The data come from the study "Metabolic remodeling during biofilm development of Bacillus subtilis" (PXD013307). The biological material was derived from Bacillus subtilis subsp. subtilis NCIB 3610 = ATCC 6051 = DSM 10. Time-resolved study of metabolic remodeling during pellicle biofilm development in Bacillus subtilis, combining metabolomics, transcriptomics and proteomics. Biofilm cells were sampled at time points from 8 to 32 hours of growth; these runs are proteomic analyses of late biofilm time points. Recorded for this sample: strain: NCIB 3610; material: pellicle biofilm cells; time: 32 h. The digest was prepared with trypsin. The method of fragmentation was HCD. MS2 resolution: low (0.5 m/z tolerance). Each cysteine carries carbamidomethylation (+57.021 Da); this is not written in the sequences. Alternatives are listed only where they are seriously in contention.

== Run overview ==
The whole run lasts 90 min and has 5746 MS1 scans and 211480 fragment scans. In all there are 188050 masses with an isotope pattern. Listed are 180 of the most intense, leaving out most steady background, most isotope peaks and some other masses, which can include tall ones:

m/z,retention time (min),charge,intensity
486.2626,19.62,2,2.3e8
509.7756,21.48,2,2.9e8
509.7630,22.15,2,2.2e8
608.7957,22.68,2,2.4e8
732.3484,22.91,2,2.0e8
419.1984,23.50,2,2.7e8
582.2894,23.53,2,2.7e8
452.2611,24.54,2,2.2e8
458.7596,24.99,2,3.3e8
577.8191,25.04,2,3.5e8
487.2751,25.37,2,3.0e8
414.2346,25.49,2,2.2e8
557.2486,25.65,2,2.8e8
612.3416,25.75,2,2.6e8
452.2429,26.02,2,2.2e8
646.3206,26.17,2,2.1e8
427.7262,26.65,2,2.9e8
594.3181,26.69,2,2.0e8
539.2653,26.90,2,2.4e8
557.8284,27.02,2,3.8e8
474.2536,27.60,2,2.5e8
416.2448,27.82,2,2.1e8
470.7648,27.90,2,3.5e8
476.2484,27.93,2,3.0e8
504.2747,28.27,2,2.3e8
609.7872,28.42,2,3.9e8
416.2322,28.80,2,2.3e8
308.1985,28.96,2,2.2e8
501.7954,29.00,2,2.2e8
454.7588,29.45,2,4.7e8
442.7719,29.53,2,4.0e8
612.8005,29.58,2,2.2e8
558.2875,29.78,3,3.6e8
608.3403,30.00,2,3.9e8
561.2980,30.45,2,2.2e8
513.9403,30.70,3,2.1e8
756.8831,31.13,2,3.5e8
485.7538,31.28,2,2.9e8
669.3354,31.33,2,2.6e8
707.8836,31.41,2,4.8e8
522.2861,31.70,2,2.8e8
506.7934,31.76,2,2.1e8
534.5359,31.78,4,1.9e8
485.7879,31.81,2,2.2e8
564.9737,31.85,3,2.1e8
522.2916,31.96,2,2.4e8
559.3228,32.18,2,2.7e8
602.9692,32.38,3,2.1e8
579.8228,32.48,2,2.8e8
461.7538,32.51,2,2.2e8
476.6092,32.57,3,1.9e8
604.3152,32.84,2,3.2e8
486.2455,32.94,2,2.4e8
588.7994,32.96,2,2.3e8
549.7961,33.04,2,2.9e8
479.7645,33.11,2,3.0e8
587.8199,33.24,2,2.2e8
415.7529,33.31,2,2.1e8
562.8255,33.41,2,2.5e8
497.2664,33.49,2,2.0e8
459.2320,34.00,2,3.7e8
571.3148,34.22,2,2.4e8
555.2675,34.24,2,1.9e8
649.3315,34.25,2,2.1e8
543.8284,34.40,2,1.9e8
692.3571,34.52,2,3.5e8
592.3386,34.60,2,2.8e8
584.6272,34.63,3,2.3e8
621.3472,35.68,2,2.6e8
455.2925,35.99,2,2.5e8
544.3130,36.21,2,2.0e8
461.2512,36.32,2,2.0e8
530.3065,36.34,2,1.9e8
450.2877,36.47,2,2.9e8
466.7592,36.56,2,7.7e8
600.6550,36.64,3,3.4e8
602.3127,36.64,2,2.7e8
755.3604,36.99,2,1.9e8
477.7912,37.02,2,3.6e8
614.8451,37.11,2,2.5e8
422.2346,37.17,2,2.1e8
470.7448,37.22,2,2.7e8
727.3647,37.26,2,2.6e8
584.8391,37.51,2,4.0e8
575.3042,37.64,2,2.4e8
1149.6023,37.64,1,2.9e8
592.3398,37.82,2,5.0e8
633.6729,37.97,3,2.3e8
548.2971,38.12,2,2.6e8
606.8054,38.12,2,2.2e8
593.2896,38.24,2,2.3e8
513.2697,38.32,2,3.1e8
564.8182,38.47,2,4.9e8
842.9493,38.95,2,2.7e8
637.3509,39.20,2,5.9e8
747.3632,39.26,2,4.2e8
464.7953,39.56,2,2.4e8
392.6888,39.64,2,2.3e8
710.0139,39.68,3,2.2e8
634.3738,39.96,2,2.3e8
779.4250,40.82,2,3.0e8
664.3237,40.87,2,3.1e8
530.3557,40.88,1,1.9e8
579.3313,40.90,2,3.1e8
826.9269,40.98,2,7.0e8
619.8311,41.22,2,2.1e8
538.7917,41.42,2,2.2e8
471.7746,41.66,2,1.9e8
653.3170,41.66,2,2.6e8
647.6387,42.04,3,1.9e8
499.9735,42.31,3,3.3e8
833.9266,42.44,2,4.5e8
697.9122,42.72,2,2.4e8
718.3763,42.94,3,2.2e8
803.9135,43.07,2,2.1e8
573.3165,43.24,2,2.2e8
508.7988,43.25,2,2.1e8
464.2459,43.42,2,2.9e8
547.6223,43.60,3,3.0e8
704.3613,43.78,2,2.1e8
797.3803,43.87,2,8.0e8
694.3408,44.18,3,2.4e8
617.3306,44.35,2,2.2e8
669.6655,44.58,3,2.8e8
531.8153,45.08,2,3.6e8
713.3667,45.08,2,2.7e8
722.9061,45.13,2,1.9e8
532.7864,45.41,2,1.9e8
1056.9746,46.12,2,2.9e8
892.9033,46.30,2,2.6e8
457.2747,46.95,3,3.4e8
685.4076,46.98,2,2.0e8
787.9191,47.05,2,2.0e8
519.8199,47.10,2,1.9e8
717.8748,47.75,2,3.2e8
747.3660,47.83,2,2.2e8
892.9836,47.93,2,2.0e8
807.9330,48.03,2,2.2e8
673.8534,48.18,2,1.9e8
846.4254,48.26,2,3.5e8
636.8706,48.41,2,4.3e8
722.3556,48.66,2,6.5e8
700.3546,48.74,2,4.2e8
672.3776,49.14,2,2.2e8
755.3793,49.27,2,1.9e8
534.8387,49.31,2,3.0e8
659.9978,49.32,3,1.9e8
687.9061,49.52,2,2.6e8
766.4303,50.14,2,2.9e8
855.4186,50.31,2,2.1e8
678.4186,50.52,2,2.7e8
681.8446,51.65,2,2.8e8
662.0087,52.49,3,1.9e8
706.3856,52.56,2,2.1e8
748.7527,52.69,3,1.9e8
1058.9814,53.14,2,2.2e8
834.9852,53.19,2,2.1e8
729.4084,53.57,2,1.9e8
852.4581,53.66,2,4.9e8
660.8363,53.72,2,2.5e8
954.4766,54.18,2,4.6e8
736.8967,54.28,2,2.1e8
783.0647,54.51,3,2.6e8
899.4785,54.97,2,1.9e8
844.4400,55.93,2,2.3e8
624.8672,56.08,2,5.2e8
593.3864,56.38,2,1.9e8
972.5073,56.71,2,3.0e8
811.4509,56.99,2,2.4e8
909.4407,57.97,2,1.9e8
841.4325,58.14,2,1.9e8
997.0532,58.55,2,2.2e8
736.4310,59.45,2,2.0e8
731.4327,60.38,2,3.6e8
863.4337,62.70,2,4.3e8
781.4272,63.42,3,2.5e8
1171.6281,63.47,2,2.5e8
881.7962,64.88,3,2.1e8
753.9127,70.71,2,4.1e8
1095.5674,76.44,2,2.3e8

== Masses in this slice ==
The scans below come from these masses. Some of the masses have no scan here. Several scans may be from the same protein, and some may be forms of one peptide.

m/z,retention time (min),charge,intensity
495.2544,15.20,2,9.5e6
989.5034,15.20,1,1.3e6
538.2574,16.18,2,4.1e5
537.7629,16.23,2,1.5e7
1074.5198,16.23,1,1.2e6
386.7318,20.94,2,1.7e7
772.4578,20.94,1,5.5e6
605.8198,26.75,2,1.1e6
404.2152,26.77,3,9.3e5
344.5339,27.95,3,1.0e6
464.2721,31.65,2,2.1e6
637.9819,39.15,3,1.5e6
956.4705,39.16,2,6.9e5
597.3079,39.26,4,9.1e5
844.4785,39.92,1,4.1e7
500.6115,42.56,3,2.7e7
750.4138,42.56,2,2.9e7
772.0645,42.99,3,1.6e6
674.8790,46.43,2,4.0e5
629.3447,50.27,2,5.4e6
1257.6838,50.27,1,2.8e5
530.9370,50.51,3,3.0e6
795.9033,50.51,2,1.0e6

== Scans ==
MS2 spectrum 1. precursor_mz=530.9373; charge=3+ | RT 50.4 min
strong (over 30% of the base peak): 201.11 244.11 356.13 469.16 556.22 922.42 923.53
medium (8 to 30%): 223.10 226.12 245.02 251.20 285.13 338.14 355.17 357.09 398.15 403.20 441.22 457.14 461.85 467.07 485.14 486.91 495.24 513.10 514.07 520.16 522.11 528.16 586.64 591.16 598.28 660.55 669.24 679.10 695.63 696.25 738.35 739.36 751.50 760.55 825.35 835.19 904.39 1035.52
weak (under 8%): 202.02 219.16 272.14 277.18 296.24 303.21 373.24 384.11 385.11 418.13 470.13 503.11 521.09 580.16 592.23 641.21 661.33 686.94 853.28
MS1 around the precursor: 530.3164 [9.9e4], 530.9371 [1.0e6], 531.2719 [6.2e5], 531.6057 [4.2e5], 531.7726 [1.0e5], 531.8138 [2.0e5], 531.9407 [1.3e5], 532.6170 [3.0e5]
Peptide call: AEAFHIPSFAFEPK
Posterior probability: 0.99
Peak assignments: b2 (201.11), y2-H2O (226.12), y2 (244.11), b3 (272.14), y5 2+ (296.24), y3-H2O (355.17), y3-NH3 (356.13), y3-NH3 13C (357.09), y3 (373.24), b7 2+ (384.11), b8-H2O 2+ (418.13), y8 2+ (461.85), y4-NH3 (503.11), y4 (520.16), y4 13C (521.09), b5 (556.22), y10 2+ (586.64), y5 (591.16), y5 13C (592.23), y11 2+ (660.55), b6 (669.24), y12-H2O 2+ (686.94), y6 (738.35), y6 13C (739.36), y13-H2O 2+ (751.50), y13 2+ (760.55), y7 (825.35), b8 (853.28), y8-H2O (904.39), y8 (922.42), y8 13C (923.53), y9 (1035.52)

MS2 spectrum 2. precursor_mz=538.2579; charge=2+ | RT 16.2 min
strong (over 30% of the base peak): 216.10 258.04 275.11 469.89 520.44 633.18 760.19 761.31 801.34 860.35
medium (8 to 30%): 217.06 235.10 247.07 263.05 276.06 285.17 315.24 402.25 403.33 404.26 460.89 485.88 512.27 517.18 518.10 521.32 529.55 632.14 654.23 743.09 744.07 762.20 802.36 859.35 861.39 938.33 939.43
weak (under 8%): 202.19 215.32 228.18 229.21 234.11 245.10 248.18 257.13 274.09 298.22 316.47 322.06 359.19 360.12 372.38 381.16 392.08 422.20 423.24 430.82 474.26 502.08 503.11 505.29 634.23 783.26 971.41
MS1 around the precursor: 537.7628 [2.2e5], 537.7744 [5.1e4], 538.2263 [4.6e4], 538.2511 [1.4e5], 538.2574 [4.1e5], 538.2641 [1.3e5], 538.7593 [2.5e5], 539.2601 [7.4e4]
Peptide call: SQVQDDQ(+0.98)VR
Posterior probability: 0.60
Other contenders: SQVQ(+0.98)DDQVR (confidence 0.25)
Peak assignments, assuming the first: b2 (216.10), y2-NH3 (257.13), y2 (274.09), b3-NH3 (298.22), b3 (315.24), y6 2+ (381.16), y7 2+ (430.82), y8-H2O 2+ (485.88), y4 (518.10), prec-H2O 2+ (529.55), y5 (633.18), y5 13C (634.23), y6 (761.31), y6 13C (762.20), y7 (860.35), y7 13C (861.39), y8-NH3 (971.41)

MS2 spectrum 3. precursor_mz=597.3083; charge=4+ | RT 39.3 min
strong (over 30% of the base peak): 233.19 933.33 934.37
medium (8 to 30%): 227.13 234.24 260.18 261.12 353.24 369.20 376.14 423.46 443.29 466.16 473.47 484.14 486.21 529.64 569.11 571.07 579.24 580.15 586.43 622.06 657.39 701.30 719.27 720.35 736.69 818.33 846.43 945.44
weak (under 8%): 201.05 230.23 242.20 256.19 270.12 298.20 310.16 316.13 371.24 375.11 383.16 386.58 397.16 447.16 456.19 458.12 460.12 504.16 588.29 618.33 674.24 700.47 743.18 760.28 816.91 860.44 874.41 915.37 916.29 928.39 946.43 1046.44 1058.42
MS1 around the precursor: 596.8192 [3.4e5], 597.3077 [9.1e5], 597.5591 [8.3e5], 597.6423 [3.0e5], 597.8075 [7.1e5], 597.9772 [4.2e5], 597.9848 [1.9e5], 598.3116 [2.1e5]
Peptide call: LKEENWDASAALLVCDKPQAK
Posterior probability: 0.99
Peak assignments: b2 (242.20), b3-H2O (353.24), b3 (371.24), y4 (443.29), y8 2+ (473.47), y15 3+ or y9 2+ (529.64), y10 2+ (586.43), y11 2+ (622.06), y12 2+ (657.39), y13 2+ (701.30), y14 2+ (736.69), y7 (846.43), b7 (915.37), y8 (945.44), y8 13C (946.43), y9 (1058.42)

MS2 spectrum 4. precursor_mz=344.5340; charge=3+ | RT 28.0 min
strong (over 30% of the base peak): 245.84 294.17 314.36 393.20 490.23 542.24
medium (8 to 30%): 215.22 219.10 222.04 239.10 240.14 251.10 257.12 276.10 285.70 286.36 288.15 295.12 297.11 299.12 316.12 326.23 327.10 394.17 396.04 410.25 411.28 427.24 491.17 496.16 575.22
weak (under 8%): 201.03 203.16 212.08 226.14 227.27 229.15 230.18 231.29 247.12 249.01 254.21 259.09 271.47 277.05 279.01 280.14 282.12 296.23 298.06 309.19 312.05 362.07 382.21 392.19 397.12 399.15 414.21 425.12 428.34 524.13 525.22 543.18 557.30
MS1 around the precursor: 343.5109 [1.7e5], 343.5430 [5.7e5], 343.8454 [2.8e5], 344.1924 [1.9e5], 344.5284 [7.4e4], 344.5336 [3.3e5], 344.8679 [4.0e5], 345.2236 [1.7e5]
Peptide call: KQGLDPVFK
Posterior probability: 0.99
Peak assignments: a2 (229.15), b2-H2O (239.10), b2-NH3 (240.14), y4 2+ (245.84), b2 (257.12), y2-H2O (276.10), y2 (294.17), b3-NH3 (297.11), y3 (393.20), y3 13C (394.17), b4 (427.24), b4 13C (428.34), y4 (490.23), y4 13C (491.17), b5 (542.24), b5 13C (543.18)

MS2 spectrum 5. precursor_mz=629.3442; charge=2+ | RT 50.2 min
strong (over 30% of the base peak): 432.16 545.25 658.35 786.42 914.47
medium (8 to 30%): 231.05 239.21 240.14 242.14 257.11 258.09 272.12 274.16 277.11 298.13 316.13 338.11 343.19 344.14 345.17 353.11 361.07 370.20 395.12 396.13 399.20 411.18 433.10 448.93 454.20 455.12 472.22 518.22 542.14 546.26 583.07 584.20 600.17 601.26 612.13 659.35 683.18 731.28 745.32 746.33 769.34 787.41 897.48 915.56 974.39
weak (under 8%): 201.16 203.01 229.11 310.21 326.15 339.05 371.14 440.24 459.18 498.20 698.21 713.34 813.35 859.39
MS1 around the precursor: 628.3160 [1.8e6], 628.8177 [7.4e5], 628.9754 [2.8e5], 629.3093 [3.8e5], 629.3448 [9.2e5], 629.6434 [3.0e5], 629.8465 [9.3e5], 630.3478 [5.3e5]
Peptide call: DDLQQIISAVR
Posterior probability: 0.99
Peak assignments: a2 (203.01), b2 (231.05), y2-NH3 (257.11), y2 (274.16), a3 (316.13), b3-H2O (326.15), b3 (344.14), y3 (345.17), y4 (432.16), y4 13C (433.10), b4-H2O (454.20), b4-NH3 (455.12), b4 (472.22), y5 (545.25), y5 13C (546.26), b5 (600.17), y6 (658.35), y6 13C (659.35), b6 (713.34), y7 (786.42), y7 13C (787.41), y8-NH3 (897.48), y8 (914.47), y8 13C (915.56)

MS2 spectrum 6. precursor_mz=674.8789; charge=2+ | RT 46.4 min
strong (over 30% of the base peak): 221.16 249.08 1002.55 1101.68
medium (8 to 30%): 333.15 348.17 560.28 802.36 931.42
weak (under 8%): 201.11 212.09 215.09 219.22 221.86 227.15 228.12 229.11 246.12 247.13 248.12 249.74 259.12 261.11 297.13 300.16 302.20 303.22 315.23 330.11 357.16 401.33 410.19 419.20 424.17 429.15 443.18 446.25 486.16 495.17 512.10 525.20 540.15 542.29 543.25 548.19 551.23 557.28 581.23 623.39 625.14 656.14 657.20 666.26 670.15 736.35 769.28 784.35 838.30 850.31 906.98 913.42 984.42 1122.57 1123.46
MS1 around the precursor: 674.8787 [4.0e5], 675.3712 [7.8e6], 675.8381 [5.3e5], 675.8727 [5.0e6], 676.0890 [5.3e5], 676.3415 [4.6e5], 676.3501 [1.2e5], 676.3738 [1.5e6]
Peptide call: LIGDTLLQAYGGK
Posterior probability: 0.80
Other contenders: KWKVNQFDAVI via the M+1 peak (confidence 0.05); another sequence or form (confidence 0.15)
Peak assignments, assuming the first: b2 (227.15), y5 (495.17), y6 (623.39), y11 (1122.57), y11 13C (1123.46)

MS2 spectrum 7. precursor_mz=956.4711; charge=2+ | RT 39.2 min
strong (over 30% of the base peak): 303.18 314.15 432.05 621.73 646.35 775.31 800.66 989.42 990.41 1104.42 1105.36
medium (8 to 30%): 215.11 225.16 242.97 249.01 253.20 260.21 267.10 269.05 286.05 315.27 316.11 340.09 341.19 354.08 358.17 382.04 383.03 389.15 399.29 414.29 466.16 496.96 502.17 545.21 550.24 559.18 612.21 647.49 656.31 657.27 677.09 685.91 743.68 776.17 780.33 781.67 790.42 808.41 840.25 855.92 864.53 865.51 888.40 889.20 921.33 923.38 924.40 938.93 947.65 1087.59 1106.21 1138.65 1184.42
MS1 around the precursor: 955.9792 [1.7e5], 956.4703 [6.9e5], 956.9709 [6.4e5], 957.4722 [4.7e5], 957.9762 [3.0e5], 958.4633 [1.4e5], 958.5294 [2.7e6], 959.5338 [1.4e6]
Peptide call: AIEIDEHDTLETIEQR
Posterior probability: 0.99
Peak assignments: a3 or y2-NH3 (286.05), y2 (303.18), b3 (314.15), a4 (399.29), y3 (432.05), y4 (545.21), y10 2+ (621.73), y5 (646.35), y5 13C (647.49), y11 2+ (685.91), y6 (775.31), y6 13C (776.17), a7 (780.33), b7-H2O (790.42), b7 (808.41), y14 2+ (864.53), y7 (888.40), b8 (923.38), prec-H2O 2+ (947.65), y8 (989.42), y9 (1104.42)

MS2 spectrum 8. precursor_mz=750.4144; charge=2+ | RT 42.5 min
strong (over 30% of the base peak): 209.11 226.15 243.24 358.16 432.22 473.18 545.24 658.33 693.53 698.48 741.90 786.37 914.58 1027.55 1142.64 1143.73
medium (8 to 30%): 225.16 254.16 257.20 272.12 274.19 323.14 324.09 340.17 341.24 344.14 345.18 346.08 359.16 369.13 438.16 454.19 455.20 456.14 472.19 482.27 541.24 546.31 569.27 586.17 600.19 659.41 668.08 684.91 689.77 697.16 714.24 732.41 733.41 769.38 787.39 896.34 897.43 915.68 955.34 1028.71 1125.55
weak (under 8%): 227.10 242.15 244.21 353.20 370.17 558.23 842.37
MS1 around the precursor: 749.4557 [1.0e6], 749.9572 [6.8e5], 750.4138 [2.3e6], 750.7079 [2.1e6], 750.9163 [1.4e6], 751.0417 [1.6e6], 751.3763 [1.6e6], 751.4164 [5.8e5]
Compared with scan 5, this peptide measures about 242.14 Da heavier. Recurring here: that scan's y2, y3, y4, y5, y6, y7 and y8. Moved by the same mass: scan 5's b2 to 473.18 (b4 here), b3 to 586.17 (b5 here), b4 to 714.24 (b6 here), b5 to 842.37 (b7 here), b6 to 955.34 (b8 here).
Peptide call: NKDDLQQIISAVR
Posterior probability: 0.99
Peak assignments: b2-H2O (225.16), b2-NH3 (226.15), b2 (243.24), y2 (274.19), b3-H2O (340.17), y3 (345.18), b3 (358.16), b3 13C (359.16), y4 (432.22), b4-H2O (455.20), b4-NH3 (456.14), b4 (473.18), y5 (545.24), y5 13C (546.31), a5 (558.23), b5-NH3 (569.27), b5 (586.17), y6 (658.33), y6 13C (659.41), y12 2+ (693.53), b6 (714.24), y7-NH3 (769.38), y7 (786.37), y7 13C (787.39), b7 (842.37), y8-NH3 (897.43), y8 (914.58), y8 13C (915.68), b8 (955.34), y9 (1027.55), y9 13C (1028.71), y10-NH3 (1125.55), y10 (1142.64), y10 13C (1143.73)

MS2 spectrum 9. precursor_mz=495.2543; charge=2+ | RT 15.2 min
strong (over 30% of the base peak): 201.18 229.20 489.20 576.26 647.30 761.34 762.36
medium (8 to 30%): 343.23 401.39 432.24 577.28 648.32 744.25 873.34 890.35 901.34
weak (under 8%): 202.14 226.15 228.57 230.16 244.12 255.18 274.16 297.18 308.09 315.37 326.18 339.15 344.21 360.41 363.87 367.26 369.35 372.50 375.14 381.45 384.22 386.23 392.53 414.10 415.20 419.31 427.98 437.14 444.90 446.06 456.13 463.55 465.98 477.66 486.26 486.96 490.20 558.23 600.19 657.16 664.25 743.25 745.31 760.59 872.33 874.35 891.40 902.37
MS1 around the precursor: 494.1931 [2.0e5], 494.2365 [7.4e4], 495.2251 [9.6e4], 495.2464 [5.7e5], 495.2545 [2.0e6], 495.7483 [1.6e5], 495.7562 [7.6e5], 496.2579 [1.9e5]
Peptide call: VENASGGTVR
Posterior probability: 0.99
Peak assignments: a2 (201.18), b2 (229.20), y2 (274.16), b3-NH3 (326.18), b3 (343.23), y3 (375.14), a4 (386.23), b4 (414.10), y4 (432.24), y5 (489.20), y5 13C (490.20), y6 (576.26), y6 13C (577.28), y7 (647.30), y7 13C (648.32), y8-H2O (743.25), y8-NH3 (744.25), y8-NH3 13C (745.31), y8 (761.34), y8 13C (762.36), y9-H2O (872.33), y9-NH3 (873.34), y9-NH3 13C (874.35), y9 (890.35), y9 13C (891.40)

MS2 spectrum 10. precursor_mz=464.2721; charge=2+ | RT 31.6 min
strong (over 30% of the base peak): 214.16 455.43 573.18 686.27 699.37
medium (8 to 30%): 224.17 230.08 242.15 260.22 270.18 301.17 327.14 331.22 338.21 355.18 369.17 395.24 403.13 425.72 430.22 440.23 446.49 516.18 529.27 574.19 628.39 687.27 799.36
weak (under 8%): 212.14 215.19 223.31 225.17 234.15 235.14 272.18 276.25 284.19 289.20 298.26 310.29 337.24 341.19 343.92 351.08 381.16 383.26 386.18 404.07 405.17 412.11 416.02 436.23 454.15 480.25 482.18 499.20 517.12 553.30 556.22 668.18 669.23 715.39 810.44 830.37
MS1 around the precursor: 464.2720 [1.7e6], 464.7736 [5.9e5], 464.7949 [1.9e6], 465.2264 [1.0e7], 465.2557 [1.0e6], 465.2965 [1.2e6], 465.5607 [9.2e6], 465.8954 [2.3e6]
Peptide call: QLLGLNNR
Posterior probability: 0.99
Peak assignments: a2 (214.16), b2-H2O (224.17), b2 (242.15), y2 (289.20), a3 (327.14), b3-H2O (337.24), b3-NH3 (338.21), b3 (355.18), y3-NH3 (386.18), b4-NH3 (395.24), y3 (403.13), y3 13C (404.07), b4 (412.11), prec-H2O 2+ (455.43), y4-NH3 (499.20), y4 (516.18), y4 13C (517.12), y5-NH3 (556.22), y5 (573.18), y5 13C (574.19), y6 (686.27), y6 13C (687.27), y7 (799.36)

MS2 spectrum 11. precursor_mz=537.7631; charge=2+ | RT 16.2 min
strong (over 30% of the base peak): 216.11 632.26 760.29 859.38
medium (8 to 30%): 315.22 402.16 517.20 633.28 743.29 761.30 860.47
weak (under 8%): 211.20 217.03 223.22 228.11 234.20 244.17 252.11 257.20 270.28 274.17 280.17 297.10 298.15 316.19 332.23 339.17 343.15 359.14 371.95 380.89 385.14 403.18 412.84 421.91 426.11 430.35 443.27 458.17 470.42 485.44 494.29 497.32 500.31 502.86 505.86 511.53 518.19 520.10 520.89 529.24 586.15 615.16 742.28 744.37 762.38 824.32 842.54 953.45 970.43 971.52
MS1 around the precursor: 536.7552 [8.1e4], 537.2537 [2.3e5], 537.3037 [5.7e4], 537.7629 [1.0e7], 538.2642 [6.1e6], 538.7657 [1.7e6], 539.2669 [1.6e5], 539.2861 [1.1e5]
Peptide call: SQVQDDQVR
Posterior probability: 0.99
Peak assignments: b2 (216.11), y2 (274.17), b3-NH3 (298.15), b3 (315.22), y6 2+ (380.89), y3 (402.16), y3 13C (403.18), y7 2+ (430.35), y4 (517.20), y4 13C (518.19), y5 (632.26), y5 13C (633.28), y6-H2O (742.28), y6-NH3 (743.29), y6-NH3 13C (744.37), y6 (760.29), y6 13C (761.30), y7 (859.38), y7 13C (860.47), y8-NH3 (970.43), y8-NH3 13C (971.52)

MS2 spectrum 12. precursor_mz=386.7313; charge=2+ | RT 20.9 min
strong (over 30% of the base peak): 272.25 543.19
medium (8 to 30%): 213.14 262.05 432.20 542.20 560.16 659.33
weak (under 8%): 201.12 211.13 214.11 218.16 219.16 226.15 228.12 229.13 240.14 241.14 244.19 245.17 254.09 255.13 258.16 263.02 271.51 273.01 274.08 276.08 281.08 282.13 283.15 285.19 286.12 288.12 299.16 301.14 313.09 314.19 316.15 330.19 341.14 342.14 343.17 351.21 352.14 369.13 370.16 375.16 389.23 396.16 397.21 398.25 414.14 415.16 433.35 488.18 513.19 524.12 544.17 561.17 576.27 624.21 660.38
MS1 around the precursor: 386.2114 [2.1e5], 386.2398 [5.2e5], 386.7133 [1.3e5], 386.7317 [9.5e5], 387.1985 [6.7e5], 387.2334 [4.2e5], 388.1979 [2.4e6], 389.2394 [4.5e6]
Peptide call: LVQGIDK
Posterior probability: 0.95
Peak assignments: b2 (213.14), y2-H2O (244.19), y2 (262.05), y6 2+ (330.19), a4 (370.16), y3 (375.16), y4-H2O (414.14), y4 (432.20), y4 13C (433.35), y5-H2O (542.20), y5-NH3 (543.19), y5-NH3 13C (544.17), y5 (560.16), y5 13C (561.17), y6 (659.33), y6 13C (660.38)

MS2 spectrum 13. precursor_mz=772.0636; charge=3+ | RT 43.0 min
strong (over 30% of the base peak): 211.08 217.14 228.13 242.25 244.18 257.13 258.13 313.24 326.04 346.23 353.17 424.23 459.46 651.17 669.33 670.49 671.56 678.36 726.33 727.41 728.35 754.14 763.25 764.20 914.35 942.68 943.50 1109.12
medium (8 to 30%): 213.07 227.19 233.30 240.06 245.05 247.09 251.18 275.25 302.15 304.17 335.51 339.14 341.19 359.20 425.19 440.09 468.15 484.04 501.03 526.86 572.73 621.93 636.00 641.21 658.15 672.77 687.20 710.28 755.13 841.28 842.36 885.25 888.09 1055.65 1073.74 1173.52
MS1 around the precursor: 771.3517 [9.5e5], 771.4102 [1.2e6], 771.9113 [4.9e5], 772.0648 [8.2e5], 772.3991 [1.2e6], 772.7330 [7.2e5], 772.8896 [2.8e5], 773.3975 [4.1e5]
Peptide call: VAGITVHYVDEGMDTGPIIAQK
Posterior probability: 0.99
Peak assignments: b3 (228.13), y2-H2O (257.13), y2 (275.25), y6 2+ (335.51), b4 (341.19), y3 (346.23), b5-H2O (424.23), y4 (459.46), y6 (669.33), b7 (678.36), b13 2+ (687.20), y7 (726.33), b8 (841.28), y9 (942.68), b10 (1055.65), y10 (1073.74)

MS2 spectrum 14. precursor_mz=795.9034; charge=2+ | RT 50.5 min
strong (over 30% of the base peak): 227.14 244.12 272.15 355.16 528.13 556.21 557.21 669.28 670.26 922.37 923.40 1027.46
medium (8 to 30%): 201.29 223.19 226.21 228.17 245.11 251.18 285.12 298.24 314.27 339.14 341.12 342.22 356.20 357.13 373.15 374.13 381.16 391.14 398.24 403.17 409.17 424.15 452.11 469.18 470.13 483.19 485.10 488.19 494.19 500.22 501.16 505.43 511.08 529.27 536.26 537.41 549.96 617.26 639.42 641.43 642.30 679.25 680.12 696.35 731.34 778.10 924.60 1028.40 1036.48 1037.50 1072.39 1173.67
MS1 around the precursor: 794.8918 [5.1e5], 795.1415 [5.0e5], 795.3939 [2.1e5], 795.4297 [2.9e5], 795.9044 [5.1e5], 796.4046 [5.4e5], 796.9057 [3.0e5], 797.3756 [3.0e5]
Same neutral mass as scan 1, at another charge and at about the same time. Shared peaks include scan 1's b3, b5, b6, y3 and y8.
Peptide call: AEAFHIPSFAFEPK
Posterior probability: 0.98
Peak assignments: y2-H2O (226.21), y2-NH3 (227.14), y2 or a3 (244.12), b3 (272.15), y3-H2O (355.16), y3 (373.15), a4 (391.14), b5 (556.21), b5 13C (557.21), b6 (669.28), y8 (922.37)

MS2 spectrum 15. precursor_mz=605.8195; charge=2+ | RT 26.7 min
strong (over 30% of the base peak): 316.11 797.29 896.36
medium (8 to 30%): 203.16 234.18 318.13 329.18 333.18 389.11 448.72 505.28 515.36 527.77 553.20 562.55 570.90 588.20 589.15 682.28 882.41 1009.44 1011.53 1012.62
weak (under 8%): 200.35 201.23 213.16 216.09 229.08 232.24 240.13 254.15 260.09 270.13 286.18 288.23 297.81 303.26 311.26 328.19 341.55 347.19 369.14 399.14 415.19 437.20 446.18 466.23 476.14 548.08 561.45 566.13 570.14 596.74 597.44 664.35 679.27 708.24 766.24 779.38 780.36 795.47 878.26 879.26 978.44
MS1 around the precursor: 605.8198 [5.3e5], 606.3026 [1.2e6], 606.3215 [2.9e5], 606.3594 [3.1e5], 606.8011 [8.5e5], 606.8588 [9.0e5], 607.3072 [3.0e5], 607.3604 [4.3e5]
Peptide call: AKESSFDIVSK
Posterior probability: 0.99
Peak assignments: y2-H2O (216.09), y2 (234.18), b3-H2O (311.26), y3-NH3 (316.11), b3 (329.18), y3 (333.18), b4-NH3 (399.14), y4 (446.18), y7 (795.47), y8 (882.41), y9 (1011.53), y9 13C (1012.62)

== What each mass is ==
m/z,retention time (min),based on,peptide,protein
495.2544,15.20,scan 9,VENASGGTVR,yitK
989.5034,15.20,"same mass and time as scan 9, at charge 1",VENASGGTVR,yitK
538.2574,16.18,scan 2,SQVQDDQ(+0.98)VR (site uncertain),yitK
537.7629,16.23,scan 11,SQVQDDQVR,yitK
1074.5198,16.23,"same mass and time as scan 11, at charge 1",SQVQDDQVR,yitK
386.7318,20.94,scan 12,LVQGIDK,yitK
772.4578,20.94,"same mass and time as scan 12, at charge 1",LVQGIDK,yitK
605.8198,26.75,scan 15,AKESSFDIVSK,yitK
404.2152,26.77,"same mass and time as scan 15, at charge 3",AKESSFDIVSK,yitK
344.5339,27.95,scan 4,KQGLDPVFK,alsT
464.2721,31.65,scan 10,QLLGLNNR,purN
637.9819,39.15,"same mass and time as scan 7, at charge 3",AIEIDEHDTLETIEQR,purN
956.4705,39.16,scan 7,AIEIDEHDTLETIEQR,purN
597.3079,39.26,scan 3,LKEENWDASAALLVCDKPQAK,purN
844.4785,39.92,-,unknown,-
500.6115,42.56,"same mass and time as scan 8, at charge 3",NKDDLQQIISAVR,yitK
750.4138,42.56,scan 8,NKDDLQQIISAVR,yitK
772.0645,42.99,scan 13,VAGITVHYVDEGMDTGPIIAQK,purN
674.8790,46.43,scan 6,LIGDTLLQAYGGK (uncertain),"purN, if the peptide is right"
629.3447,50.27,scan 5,DDLQQIISAVR,yitK
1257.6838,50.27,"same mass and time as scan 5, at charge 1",DDLQQIISAVR,yitK
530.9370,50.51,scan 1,AEAFHIPSFAFEPK,purN
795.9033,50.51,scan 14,AEAFHIPSFAFEPK,purN

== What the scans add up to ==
- Scans 1, 3, 7, 10, 13 and 14: 5 peptides of Phosphoribosylglycinamide formyltransferase (purN, P12040). These scans cover residues 22-42, 47-60, 132-169 and 184-191 of its 195 residues. Scan 6 may belong here too.
- Scans 2, 5, 8, 9, 11, 12 and 15: 6 peptides of Nucleotide-binding protein BSU11020 (yitK, O06746). These scans cover residues 2-12, 85-94, 99-105, 124-132 and 137-149 of its 163 residues.